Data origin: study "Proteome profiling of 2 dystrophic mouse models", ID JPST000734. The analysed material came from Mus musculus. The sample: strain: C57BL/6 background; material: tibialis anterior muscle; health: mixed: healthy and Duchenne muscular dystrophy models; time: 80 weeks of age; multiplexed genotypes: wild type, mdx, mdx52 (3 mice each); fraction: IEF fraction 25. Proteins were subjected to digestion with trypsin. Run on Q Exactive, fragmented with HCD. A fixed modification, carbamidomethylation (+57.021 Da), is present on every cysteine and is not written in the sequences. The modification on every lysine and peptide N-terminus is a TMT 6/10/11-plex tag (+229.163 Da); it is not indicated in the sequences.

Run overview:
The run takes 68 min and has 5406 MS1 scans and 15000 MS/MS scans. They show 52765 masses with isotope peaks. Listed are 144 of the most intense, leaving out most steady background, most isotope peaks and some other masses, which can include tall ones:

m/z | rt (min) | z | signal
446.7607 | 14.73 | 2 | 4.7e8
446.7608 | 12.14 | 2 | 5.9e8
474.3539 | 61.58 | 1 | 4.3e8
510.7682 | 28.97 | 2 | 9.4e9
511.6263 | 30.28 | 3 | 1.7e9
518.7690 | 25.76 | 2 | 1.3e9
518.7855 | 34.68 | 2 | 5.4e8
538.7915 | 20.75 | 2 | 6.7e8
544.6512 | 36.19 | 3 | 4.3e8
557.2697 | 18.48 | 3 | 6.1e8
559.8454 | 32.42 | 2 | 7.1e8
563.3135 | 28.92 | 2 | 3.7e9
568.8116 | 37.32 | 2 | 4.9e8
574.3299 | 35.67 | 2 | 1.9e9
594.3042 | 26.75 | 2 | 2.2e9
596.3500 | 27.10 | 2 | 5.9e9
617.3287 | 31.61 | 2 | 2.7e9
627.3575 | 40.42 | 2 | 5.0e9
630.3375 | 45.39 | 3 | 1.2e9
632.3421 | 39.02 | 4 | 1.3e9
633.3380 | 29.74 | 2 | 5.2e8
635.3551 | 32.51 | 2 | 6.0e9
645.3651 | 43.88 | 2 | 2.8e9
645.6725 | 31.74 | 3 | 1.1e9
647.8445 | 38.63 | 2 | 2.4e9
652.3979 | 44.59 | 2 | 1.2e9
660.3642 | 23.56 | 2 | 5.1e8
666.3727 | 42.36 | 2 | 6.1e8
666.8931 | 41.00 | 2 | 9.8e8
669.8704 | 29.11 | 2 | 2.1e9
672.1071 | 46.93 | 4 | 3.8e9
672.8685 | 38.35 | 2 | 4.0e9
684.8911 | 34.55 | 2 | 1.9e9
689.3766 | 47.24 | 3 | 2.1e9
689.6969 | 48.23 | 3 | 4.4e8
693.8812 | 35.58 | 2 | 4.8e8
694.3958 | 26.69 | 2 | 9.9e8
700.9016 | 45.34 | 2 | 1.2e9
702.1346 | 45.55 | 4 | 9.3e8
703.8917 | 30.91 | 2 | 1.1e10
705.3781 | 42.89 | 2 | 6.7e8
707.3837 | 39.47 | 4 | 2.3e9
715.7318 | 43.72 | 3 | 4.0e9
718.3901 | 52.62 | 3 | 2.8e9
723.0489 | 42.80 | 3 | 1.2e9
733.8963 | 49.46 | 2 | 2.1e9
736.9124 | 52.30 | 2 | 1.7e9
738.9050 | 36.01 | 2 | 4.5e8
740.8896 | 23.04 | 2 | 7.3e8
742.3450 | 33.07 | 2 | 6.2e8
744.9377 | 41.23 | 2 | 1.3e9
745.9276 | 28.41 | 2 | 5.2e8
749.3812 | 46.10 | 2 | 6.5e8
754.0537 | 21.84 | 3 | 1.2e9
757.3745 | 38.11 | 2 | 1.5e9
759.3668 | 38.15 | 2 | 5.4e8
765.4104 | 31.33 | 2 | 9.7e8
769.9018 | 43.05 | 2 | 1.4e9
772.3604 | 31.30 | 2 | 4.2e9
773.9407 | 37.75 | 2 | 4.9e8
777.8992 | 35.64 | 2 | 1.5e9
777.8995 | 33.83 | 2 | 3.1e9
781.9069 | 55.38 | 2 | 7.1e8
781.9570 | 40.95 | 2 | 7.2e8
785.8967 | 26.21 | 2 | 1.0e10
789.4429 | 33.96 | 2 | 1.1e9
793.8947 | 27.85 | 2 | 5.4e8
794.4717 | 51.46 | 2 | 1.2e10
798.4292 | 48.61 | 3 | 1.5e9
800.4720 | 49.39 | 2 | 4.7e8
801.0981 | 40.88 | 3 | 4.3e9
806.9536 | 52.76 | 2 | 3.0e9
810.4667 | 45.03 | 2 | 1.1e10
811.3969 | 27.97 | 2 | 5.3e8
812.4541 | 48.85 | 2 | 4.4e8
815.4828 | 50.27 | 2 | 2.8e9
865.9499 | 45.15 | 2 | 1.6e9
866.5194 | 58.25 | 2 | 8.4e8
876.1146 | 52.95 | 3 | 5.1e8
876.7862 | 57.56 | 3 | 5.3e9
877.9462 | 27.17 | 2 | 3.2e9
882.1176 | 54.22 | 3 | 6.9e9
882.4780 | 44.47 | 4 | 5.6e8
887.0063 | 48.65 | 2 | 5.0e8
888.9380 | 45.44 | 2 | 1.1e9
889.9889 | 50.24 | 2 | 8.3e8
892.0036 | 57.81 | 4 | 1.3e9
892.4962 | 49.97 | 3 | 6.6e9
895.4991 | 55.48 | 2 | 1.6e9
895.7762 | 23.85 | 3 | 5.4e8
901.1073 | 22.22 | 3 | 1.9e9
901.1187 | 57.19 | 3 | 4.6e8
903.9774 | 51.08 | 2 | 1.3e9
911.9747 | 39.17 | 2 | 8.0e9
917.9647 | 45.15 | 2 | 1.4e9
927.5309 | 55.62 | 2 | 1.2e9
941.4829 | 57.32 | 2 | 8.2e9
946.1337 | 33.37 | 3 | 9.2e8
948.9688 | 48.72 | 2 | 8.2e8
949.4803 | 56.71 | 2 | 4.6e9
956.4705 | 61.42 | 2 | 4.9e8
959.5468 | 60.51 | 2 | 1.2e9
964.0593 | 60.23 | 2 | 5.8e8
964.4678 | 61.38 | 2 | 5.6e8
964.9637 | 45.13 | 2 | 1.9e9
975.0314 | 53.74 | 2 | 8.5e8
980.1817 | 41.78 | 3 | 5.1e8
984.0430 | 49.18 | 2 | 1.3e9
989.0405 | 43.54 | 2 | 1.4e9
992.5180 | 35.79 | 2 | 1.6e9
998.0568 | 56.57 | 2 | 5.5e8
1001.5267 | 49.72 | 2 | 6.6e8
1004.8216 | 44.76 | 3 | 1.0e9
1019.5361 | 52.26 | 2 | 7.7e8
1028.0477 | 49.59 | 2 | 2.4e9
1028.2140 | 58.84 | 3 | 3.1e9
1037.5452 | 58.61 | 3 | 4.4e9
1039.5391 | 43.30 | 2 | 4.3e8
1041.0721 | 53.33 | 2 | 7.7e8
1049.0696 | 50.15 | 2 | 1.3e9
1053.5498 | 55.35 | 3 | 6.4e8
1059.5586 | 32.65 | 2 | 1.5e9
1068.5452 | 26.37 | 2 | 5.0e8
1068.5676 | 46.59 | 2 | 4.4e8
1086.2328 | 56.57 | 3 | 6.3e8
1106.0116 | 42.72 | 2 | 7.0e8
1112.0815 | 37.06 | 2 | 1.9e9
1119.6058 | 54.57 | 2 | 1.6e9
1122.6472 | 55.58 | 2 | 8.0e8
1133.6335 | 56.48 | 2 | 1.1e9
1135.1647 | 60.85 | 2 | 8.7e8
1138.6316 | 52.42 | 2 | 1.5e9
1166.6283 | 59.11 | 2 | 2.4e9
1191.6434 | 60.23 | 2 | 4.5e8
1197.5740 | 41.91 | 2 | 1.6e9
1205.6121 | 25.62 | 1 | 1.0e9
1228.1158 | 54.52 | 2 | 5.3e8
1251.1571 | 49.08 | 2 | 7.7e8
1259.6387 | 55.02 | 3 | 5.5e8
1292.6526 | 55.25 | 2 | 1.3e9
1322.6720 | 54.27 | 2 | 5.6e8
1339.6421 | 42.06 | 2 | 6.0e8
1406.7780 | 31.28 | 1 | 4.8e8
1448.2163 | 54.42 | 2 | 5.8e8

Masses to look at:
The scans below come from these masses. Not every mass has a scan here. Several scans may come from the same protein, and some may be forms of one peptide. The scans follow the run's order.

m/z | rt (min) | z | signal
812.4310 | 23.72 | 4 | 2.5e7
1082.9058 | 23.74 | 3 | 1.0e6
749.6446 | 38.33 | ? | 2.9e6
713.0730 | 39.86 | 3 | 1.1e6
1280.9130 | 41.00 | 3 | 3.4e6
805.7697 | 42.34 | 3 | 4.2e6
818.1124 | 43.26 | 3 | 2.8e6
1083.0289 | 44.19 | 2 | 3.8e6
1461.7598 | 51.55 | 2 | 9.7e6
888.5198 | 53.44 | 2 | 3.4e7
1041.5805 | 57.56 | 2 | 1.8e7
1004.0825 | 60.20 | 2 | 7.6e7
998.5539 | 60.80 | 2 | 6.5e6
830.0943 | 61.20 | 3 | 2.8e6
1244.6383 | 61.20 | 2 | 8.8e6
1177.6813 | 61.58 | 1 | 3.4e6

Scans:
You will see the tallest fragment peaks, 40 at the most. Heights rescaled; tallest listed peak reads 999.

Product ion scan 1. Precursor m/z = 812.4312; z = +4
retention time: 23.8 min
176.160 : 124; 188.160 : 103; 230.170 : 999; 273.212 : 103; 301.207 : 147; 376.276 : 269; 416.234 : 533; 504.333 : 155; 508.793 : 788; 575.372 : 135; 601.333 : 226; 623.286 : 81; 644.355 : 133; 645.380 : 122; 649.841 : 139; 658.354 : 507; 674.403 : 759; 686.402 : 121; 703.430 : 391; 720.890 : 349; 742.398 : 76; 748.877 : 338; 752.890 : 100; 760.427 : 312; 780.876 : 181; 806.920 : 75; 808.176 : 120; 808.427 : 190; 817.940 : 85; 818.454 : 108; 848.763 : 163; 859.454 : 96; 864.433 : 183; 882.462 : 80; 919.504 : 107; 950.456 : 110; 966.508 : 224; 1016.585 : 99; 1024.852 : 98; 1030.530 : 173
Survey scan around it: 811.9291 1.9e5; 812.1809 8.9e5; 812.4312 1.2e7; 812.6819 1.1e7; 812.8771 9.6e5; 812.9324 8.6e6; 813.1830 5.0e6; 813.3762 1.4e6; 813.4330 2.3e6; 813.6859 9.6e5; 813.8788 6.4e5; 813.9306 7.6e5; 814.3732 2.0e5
Shortlist:
#1 ADAGKDANNPAEN(deam)GDAKTDQAQK [very strong]
Source protein: Non-histone chromosomal protein HMG-17 (Hmgn2, P09602)
Peaks accounted for: whole tag = 230.170 | a1 = 273.212 | b1 = 301.207 | y1 = 376.276 | b2 = 416.234 | y2 = 504.333 | b6(2+) = 508.793 | y3 = 575.372 | b8(2+) = 601.333 | DAKT internal = 645.380 | b9-NH3(2+) = 649.841 | b9(2+) = 658.354 | y8(2+) = 674.403 | y4-NH3 = 686.402 | y4 = 703.430 | b11(2+) = 742.398 | y10(2+) = 760.427 | b12(2+) = 806.920 | precursor-NH3(4+) = 808.176 | precursor-NH3(4+) iso1 = 808.427 | y11(2+) = 817.940 | y5 = 818.454 | b19(3+) = 848.763 | b13(2+) = 864.433 | y12(2+) = 882.462 | y6 = 919.504 | b15(2+) = 950.456 | y14(2+) = 966.508 | b6 = 1016.585

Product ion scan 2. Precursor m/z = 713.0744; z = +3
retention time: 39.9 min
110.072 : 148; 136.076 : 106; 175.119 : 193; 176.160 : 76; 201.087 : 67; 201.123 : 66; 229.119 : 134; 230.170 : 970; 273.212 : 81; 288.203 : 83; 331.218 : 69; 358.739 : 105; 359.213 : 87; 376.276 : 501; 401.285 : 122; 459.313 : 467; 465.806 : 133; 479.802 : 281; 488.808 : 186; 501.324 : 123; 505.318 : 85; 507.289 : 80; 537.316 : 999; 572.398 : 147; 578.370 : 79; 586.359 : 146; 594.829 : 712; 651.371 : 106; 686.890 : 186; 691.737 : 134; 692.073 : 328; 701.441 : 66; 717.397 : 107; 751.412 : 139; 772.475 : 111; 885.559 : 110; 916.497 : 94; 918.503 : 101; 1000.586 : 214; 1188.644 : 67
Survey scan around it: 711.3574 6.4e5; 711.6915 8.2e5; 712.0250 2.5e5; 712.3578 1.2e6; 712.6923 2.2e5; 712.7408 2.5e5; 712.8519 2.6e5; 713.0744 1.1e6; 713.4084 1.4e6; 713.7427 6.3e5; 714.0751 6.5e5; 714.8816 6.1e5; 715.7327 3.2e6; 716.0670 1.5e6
Shortlist:
#1 EKLEN(deam)DIAEIM(ox)K [very strong]
Source protein: CAP-Gly domain-containing linker protein 1 (Clip1, Q922J3)
Peaks accounted for: AE internal = 201.087 | DI-CO internal = 201.123 | DI internal = 229.119 | whole tag = 230.170 | a1 = 331.218 | b2(2+) = 358.739 | b1 = 359.213 | y1 = 376.276 | y2-CH4SO = 459.313 | b4(2+) = 479.802 | b5(2+) = 537.316 | y3-CH4SO = 572.398 | b6(2+) = 594.829 | b7(2+) = 651.371 | b8(2+) = 686.890 | precursor-CH4SO(3+) = 691.737 | precursor-CH4SO(3+) iso1 = 692.073 | y4-CH4SO = 701.441 | b9(2+) = 751.412 | y5-CH4SO = 772.475 | y6-CH4SO = 885.559 | y7-CH4SO = 1000.586 | b6 = 1188.644

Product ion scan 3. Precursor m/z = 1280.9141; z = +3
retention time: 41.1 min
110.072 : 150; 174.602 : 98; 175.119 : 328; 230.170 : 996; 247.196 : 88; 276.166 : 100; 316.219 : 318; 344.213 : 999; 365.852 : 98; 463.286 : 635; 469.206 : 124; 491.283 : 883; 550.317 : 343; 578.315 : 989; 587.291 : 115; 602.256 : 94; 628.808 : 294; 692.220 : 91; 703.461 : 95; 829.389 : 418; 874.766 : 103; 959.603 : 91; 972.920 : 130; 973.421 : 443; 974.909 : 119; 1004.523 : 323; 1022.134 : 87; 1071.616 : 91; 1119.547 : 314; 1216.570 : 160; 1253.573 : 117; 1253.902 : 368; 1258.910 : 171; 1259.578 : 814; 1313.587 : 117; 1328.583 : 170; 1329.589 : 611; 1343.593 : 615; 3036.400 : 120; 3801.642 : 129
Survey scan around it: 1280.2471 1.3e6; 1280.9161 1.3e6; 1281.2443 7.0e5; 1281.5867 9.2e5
Shortlist:
#1 NFSPLTDDHLFQADRENSDSSNPENQNM(ox)NTR at M+2 [moderate]
#2 NFSPLTDDHLFQADRENSDSSNP(ox)ENQNMNTR at M+2 [very weak]
The doubt is over which residue is modified.
Source protein: Protein phosphatase 1 regulatory subunit 3A (Ppp1r3a, Q99MR9)
Peaks accounted for under the best match: imm H = 110.072 | y1 = 175.119 | whole tag = 230.170 | y2 = 276.166 | a1 = 316.219 | b1 = 344.213 | a2 = 463.286 | PENQ internal = 469.206 | b2 = 491.283 | a3 = 550.317 | b3 = 578.315 | y5-CH4SO = 587.291 | b9(2+) = 628.808 | y7-CH4SO = 829.389 | b7 = 1004.523 | b8 = 1119.547 | b19(2+) = 1216.570 | precursor-CH4SO(3+) = 1258.910 | y12-CH4SO = 1343.593

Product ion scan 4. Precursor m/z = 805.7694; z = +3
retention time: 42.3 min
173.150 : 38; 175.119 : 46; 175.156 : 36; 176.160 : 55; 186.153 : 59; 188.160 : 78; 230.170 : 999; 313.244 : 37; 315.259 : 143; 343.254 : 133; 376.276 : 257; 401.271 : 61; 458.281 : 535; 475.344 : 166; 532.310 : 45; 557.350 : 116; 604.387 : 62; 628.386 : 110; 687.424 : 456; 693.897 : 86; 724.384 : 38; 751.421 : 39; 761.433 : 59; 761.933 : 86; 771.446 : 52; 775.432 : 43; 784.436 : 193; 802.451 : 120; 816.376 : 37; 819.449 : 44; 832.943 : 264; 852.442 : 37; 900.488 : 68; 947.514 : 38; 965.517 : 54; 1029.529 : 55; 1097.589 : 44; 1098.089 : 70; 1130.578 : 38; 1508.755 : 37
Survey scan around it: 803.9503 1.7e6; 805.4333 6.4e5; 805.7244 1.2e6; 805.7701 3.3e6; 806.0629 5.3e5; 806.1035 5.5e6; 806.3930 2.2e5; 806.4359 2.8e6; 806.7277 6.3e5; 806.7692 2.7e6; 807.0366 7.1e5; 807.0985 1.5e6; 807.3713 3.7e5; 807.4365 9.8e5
Shortlist:
#1 IDVAE(me)EEKYDM(ox)EVK [strong]
Source protein: Troponin I, fast skeletal muscle (Tnni2, P13412)
Peaks accounted for: whole tag = 230.170 | a1 = 315.259 | b1 = 343.254 | y1 = 376.276 | b2 = 458.281 | y2 = 475.344 | b3 = 557.350 | y3 = 604.387 | b4 = 628.386 | y4-CH4SO = 687.424 | b8(2+) = 693.897 | y4 = 751.421 | b5 = 771.446 | b9(2+) = 775.432 | precursor-CH4SO(3+) = 784.436 | y5-CH4SO = 802.451 | b10(2+) = 832.943 | b6 = 900.488 | y6-CH4SO = 965.517 | b7 = 1029.529

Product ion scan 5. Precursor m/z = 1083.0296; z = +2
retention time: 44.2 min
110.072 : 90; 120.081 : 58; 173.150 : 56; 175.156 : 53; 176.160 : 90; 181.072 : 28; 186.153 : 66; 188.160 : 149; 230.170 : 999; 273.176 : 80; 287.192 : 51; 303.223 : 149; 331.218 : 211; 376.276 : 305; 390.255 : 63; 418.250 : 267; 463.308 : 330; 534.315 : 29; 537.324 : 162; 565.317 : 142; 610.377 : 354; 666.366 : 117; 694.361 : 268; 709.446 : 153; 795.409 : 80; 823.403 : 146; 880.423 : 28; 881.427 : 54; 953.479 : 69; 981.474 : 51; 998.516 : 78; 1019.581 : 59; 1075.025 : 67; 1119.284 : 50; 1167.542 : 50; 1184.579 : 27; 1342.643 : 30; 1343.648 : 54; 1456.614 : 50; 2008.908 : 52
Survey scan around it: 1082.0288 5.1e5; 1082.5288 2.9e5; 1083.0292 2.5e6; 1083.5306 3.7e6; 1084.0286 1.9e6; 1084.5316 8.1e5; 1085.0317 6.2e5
Shortlist:
#1 TSFEEGTGECEVFSK [very strong]
Source protein: Heat shock 70 kDa protein 4L (Hspa4l, P48722)
Peaks accounted for: imm F = 120.081 | whole tag = 230.170 | a1 = 303.223 | b1 = 331.218 | y1 = 376.276 | a2 = 390.255 | b2 = 418.250 | y2 = 463.308 | a3 = 537.324 | b3 = 565.317 | y3 = 610.377 | a4 = 666.366 | b4 = 694.361 | y4 = 709.446 | a5 = 795.409 | b5 = 823.403 | b6 = 880.423 | a7 = 953.479 | b7 = 981.474 | y6 = 998.516 | b9 = 1167.542 | y8 = 1184.579 | y10 = 1342.643 | b11 = 1456.614

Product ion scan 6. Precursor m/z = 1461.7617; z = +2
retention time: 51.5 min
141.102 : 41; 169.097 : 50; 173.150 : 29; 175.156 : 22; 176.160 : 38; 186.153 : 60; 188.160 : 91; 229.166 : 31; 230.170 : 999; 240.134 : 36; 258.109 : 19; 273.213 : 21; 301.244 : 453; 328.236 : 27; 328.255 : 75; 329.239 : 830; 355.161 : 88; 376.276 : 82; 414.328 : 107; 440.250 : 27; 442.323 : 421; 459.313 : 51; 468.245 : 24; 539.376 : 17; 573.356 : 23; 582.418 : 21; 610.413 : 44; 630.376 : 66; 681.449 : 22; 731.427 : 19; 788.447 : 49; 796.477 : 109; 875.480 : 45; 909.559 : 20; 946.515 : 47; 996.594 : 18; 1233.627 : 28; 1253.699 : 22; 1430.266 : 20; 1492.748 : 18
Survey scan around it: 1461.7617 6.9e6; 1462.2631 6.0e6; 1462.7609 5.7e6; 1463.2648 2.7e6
Shortlist:
#1 VIPAADLSEQISTAGTEASGTGNM(ox)K [strong]
Source protein: Glycogen phosphorylase, muscle form (Pygm, Q9WUB3)
Peaks accounted for: PA-CO internal = 141.102 | PA internal = 169.097 | whole tag = 230.170 | PAA internal = 240.134 | EQ internal = 258.109 | a1 = 301.244 | b1 = 329.239 | PAAD internal = 355.161 | y1 = 376.276 | a2 = 414.328 | b2 = 442.323 | y2-CH4SO = 459.313 | PAADL internal = 468.245 | b3 = 539.376 | y3-CH4SO = 573.356 | a4 = 582.418 | b4 = 610.413 | y4-CH4SO = 630.376 | b5 = 681.449 | y5-CH4SO = 731.427 | y6-CH4SO = 788.447 | b6 = 796.477 | y7-CH4SO = 875.480 | b7 = 909.559 | y8-CH4SO = 946.515 | b8 = 996.594 | y11-CH4SO = 1233.627 | b10 = 1253.699 | y14-CH4SO = 1492.748

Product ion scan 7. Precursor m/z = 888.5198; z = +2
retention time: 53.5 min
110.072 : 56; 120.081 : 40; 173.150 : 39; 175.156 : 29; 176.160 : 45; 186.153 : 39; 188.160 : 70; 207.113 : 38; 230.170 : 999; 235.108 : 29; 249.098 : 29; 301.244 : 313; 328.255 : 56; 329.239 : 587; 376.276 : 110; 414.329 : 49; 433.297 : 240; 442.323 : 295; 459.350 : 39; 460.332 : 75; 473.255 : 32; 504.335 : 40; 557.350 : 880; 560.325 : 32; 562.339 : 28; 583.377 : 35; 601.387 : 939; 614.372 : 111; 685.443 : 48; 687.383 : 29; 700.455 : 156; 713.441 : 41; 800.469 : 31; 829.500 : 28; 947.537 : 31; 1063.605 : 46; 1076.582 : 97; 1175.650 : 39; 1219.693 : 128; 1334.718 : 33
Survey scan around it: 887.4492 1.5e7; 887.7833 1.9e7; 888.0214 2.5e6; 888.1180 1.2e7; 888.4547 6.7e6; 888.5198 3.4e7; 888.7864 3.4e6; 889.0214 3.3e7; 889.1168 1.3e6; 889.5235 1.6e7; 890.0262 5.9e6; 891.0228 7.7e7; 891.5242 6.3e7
Shortlist:
#1 VLN(deam)GVSFEVPAGK [very strong]
Source protein: Iron-sulfur clusters transporter ABCB7, mitochondrial (Abcb7, Q61102)
Peaks accounted for: imm F = 120.081 | SF-CO internal = 207.113 | whole tag = 230.170 | SF internal = 235.108 | a1 = 301.244 | b1 = 329.239 | y1 = 376.276 | a2 = 414.329 | y2 = 433.297 | b2 = 442.323 | y3 = 504.335 | b3 = 557.350 | y4-H2O = 583.377 | y4 = 601.387 | b4 = 614.372 | a5 = 685.443 | y5 = 700.455 | b5 = 713.441 | b6 = 800.469 | y6 = 829.500 | b7 = 947.537 | y8 = 1063.605 | b8 = 1076.582 | b9 = 1175.650 | y10 = 1219.693 | y11 = 1334.718

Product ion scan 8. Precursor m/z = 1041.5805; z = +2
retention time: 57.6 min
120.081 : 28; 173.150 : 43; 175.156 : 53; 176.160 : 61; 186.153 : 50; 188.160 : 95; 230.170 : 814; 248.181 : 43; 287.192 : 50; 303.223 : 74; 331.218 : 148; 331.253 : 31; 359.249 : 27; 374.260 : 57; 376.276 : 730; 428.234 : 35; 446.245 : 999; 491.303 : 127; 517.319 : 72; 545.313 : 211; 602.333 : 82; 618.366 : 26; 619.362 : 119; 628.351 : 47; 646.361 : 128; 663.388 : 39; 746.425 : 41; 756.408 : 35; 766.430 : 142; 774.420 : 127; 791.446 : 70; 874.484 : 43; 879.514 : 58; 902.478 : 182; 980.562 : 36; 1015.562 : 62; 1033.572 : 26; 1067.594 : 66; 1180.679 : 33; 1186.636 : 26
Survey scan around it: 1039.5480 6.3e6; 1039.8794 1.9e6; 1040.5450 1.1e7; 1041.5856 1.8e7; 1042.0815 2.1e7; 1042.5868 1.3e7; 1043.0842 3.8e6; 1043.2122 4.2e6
Shortlist:
#1 TDVTQQLSTLFQDK [very strong]
Source protein: Apolipoprotein A-IV (Apoa4, P06728)
Peaks accounted for: imm F = 120.081 | whole tag = 230.170 | a1 = 303.223 | b1 = 331.218 | y1-NH3 = 359.249 | y1 = 376.276 | b2-H2O = 428.234 | b2 = 446.245 | y2 = 491.303 | a3 = 517.319 | b3 = 545.313 | y3-NH3 = 602.333 | a4 = 618.366 | y3 = 619.362 | b4-H2O = 628.351 | b4 = 646.361 | a5 = 746.425 | b5-H2O = 756.408 | y4 = 766.430 | b5 = 774.420 | a6 = 874.484 | y5 = 879.514 | b6 = 902.478 | y6 = 980.562 | b7 = 1015.562 | y7 = 1067.594 | y8 = 1180.679

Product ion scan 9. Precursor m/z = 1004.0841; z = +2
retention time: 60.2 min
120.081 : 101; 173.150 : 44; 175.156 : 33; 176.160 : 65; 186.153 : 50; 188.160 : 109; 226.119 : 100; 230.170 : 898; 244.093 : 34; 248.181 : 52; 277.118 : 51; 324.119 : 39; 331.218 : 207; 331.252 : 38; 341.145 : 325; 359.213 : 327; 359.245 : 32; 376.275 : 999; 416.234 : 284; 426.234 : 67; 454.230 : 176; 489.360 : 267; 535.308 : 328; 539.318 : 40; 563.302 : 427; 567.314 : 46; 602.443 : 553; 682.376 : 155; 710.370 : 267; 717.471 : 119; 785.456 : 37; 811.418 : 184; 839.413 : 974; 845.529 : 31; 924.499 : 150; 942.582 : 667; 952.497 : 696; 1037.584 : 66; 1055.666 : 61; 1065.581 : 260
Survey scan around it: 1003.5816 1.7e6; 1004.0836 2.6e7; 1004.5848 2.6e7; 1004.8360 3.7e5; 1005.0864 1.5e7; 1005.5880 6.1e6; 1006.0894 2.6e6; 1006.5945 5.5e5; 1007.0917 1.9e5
Shortlist:
#1 EGFFELIPQDLIK [very strong]
Source protein: E3 ubiquitin-protein ligase NEDD4 (Nedd4, P46935)
Peaks accounted for: imm F = 120.081 | PQ internal = 226.119 | whole tag = 230.170 | QD internal = 244.093 | FE internal = 277.118 | a1 = 331.218 | PQD internal = 341.145 | b1 = 359.213 | y1-NH3 = 359.245 | y1 = 376.275 | b2 = 416.234 | IPQD internal = 454.230 | y2 = 489.360 | a3 = 535.308 | b3 = 563.302 | PQDLI internal = 567.314 | y3 = 602.443 | a4 = 682.376 | b4 = 710.370 | y4 = 717.471 | a5 = 811.418 | b5 = 839.413 | y5 = 845.529 | a6 = 924.499 | y6 = 942.582 | b6 = 952.497 | a7 = 1037.584 | y7 = 1055.666 | b7 = 1065.581

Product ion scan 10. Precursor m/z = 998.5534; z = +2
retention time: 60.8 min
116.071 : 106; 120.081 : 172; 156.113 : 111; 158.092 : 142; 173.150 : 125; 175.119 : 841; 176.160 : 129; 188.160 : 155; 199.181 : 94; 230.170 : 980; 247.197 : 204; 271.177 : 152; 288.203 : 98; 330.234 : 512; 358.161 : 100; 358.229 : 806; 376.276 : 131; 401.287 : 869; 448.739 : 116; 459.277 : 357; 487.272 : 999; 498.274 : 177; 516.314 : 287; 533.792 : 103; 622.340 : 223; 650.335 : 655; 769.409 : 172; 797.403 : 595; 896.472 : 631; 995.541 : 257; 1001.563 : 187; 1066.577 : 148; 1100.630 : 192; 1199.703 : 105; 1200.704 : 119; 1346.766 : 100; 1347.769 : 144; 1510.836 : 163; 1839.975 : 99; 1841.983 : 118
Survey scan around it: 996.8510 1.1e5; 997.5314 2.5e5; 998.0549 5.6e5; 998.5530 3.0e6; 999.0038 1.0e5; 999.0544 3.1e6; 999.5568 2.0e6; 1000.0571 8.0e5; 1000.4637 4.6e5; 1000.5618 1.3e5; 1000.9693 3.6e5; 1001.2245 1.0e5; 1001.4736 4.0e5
Shortlist:
#1 QEYFVVAATLQ(deam)DIIR [strong]
Source protein: Glycogen phosphorylase, muscle form (Pygm, Q9WUB3) (or a close relative)
Peaks accounted for: imm F = 120.081 | y1-NH3 = 158.092 | y1 = 175.119 | whole tag = 230.170 | y2-NH3 = 271.177 | y2 = 288.203 | a1 = 330.234 | LQ(deam)D internal = 358.161 | b1 = 358.229 | y3 = 401.287 | a2 = 459.277 | b2 = 487.272 | y4 = 516.314 | a3 = 622.340 | b3 = 650.335 | a4 = 769.409 | b4 = 797.403 | b5 = 896.472 | b6 = 995.541 | y9 = 1001.563 | b7 = 1066.577 | y10 = 1100.630 | y11 = 1199.703 | y11 iso1 = 1200.704 | y12 = 1346.766 | y12 iso1 = 1347.769

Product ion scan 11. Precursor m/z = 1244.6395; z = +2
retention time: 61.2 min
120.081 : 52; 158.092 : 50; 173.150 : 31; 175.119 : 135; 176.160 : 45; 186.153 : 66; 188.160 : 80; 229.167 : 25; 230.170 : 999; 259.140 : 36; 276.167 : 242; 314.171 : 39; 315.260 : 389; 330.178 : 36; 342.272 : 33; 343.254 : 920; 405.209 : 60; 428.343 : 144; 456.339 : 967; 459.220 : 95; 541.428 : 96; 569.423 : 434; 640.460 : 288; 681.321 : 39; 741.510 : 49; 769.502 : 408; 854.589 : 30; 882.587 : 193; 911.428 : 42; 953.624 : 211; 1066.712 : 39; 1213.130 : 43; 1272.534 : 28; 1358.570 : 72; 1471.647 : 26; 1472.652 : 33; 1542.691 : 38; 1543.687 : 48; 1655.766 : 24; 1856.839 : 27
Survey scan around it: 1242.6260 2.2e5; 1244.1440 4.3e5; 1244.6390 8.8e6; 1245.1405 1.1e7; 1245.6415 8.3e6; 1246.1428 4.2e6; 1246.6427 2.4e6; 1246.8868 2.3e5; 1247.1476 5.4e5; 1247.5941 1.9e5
Shortlist:
#1 LLIAELAISACEFM(ox)FEETR [very strong]
Source protein: Long-chain specific acyl-CoA dehydrogenase, mitochondrial (Acadl, P51174)
Peaks accounted for: imm F = 120.081 | y1-NH3 = 158.092 | y1 = 175.119 | whole tag = 230.170 | y2-NH3 = 259.140 | y2 = 276.167 | IAE internal = 314.171 | a1 = 315.260 | b1 = 343.254 | y3 = 405.209 | a2 = 428.343 | b2 = 456.339 | a3 = 541.428 | b3 = 569.423 | b4 = 640.460 | y5 = 681.321 | a5 = 741.510 | b5 = 769.502 | a6 = 854.589 | b6 = 882.587 | y7-CH4SO = 911.428 | b7 = 953.624 | b8 = 1066.712 | y11-CH4SO = 1358.570 | y12-CH4SO = 1471.647 | y12-CH4SO iso1 = 1472.652 | y13-CH4SO = 1542.691 | y13-CH4SO iso1 = 1543.687 | y14-CH4SO = 1655.766

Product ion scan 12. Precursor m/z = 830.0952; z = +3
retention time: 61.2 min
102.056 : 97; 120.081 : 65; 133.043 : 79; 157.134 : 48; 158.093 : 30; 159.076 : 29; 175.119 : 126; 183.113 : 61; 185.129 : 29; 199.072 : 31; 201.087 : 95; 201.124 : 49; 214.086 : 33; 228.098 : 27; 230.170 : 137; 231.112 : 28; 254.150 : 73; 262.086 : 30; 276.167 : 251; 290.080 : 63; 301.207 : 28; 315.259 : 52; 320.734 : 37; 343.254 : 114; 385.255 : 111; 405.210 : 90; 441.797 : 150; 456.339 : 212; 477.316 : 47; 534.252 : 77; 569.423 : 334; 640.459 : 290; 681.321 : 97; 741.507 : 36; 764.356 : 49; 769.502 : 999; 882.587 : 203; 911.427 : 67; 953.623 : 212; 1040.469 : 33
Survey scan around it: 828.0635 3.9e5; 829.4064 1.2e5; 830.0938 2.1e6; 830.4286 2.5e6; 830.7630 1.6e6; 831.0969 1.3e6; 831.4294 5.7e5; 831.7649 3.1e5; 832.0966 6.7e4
Same neutral mass as scan 11, at another charge and at about the same time. Shared peaks include scan 11's b4, b5, b6, b7, y1, y2, y3 and y5.
Shortlist:
#1 LLIAELAISACEFM(ox)FEETR [very strong]
Source protein: Long-chain specific acyl-CoA dehydrogenase, mitochondrial (Acadl, P51174)
Peaks accounted for: imm E = 102.056 | imm F = 120.081 | imm C(cam) = 133.043 | IA-CO internal = 157.134 | y1-NH3 = 158.093 | SA internal = 159.076 | y1 = 175.119 | IS-H2O internal = 183.113 | IA internal = 185.129 | AE internal = 201.087 | IS internal = 201.124 | whole tag = 230.170 | CE-CO internal = 262.086 | y2 = 276.167 | CE internal = 290.080 | a1 = 315.259 | b1 = 343.254 | y3 = 405.210 | b2 = 456.339 | y4 = 534.252 | b3 = 569.423 | b4 = 640.459 | y5 = 681.321 | a5 = 741.507 | y6-CH4SO = 764.356 | b5 = 769.502 | b6 = 882.587 | y7-CH4SO = 911.427 | b7 = 953.623 | y8-CH4SO = 1040.469

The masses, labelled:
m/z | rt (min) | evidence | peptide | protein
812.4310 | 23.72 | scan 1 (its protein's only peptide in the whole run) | ADAGKDANNPAEN(deam)GDAKTDQAQK | Hmgn2 (rests on one peptide)
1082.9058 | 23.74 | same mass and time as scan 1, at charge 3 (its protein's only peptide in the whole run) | ADAGKDANNPAEN(deam)GDAKTDQAQK | Hmgn2 (rests on one peptide)
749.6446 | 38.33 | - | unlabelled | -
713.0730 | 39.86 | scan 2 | EKLEN(deam)DIAEIM(ox)K | Clip1
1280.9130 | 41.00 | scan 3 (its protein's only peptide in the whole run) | NFSPLTDDHLFQADRENSDSSNPENQNM(ox)NTR at M+2 (site uncertain) | Ppp1r3a (rests on one peptide)
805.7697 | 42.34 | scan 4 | IDVAE(me)EEKYDM(ox)EVK | Tnni2
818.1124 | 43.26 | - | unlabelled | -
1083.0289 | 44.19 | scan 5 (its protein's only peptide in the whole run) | TSFEEGTGECEVFSK | Hspa4l (rests on one peptide)
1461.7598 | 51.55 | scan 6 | VIPAADLSEQISTAGTEASGTGNM(ox)K | Pygm
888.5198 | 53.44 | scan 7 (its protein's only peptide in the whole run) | VLN(deam)GVSFEVPAGK | Abcb7 (rests on one peptide)
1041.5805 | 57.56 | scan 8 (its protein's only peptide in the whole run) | TDVTQQLSTLFQDK | Apoa4 (rests on one peptide)
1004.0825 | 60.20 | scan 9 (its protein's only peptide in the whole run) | EGFFELIPQDLIK | Nedd4 (rests on one peptide)
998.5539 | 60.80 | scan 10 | QEYFVVAATLQ(deam)DIIR | Pygm (or a close relative)
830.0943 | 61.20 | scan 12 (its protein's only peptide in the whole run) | LLIAELAISACEFM(ox)FEETR | Acadl (rests on one peptide)
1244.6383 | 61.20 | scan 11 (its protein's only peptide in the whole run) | LLIAELAISACEFM(ox)FEETR | Acadl (rests on one peptide)
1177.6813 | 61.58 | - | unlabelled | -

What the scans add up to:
- Scans 6 and 10: 2 peptides of Glycogen phosphorylase, muscle form (Pygm, Q9WUB3). These scans cover residues 296-310 and 657-681 of its 842 residues. 1 of the peptides could also come from a close relative.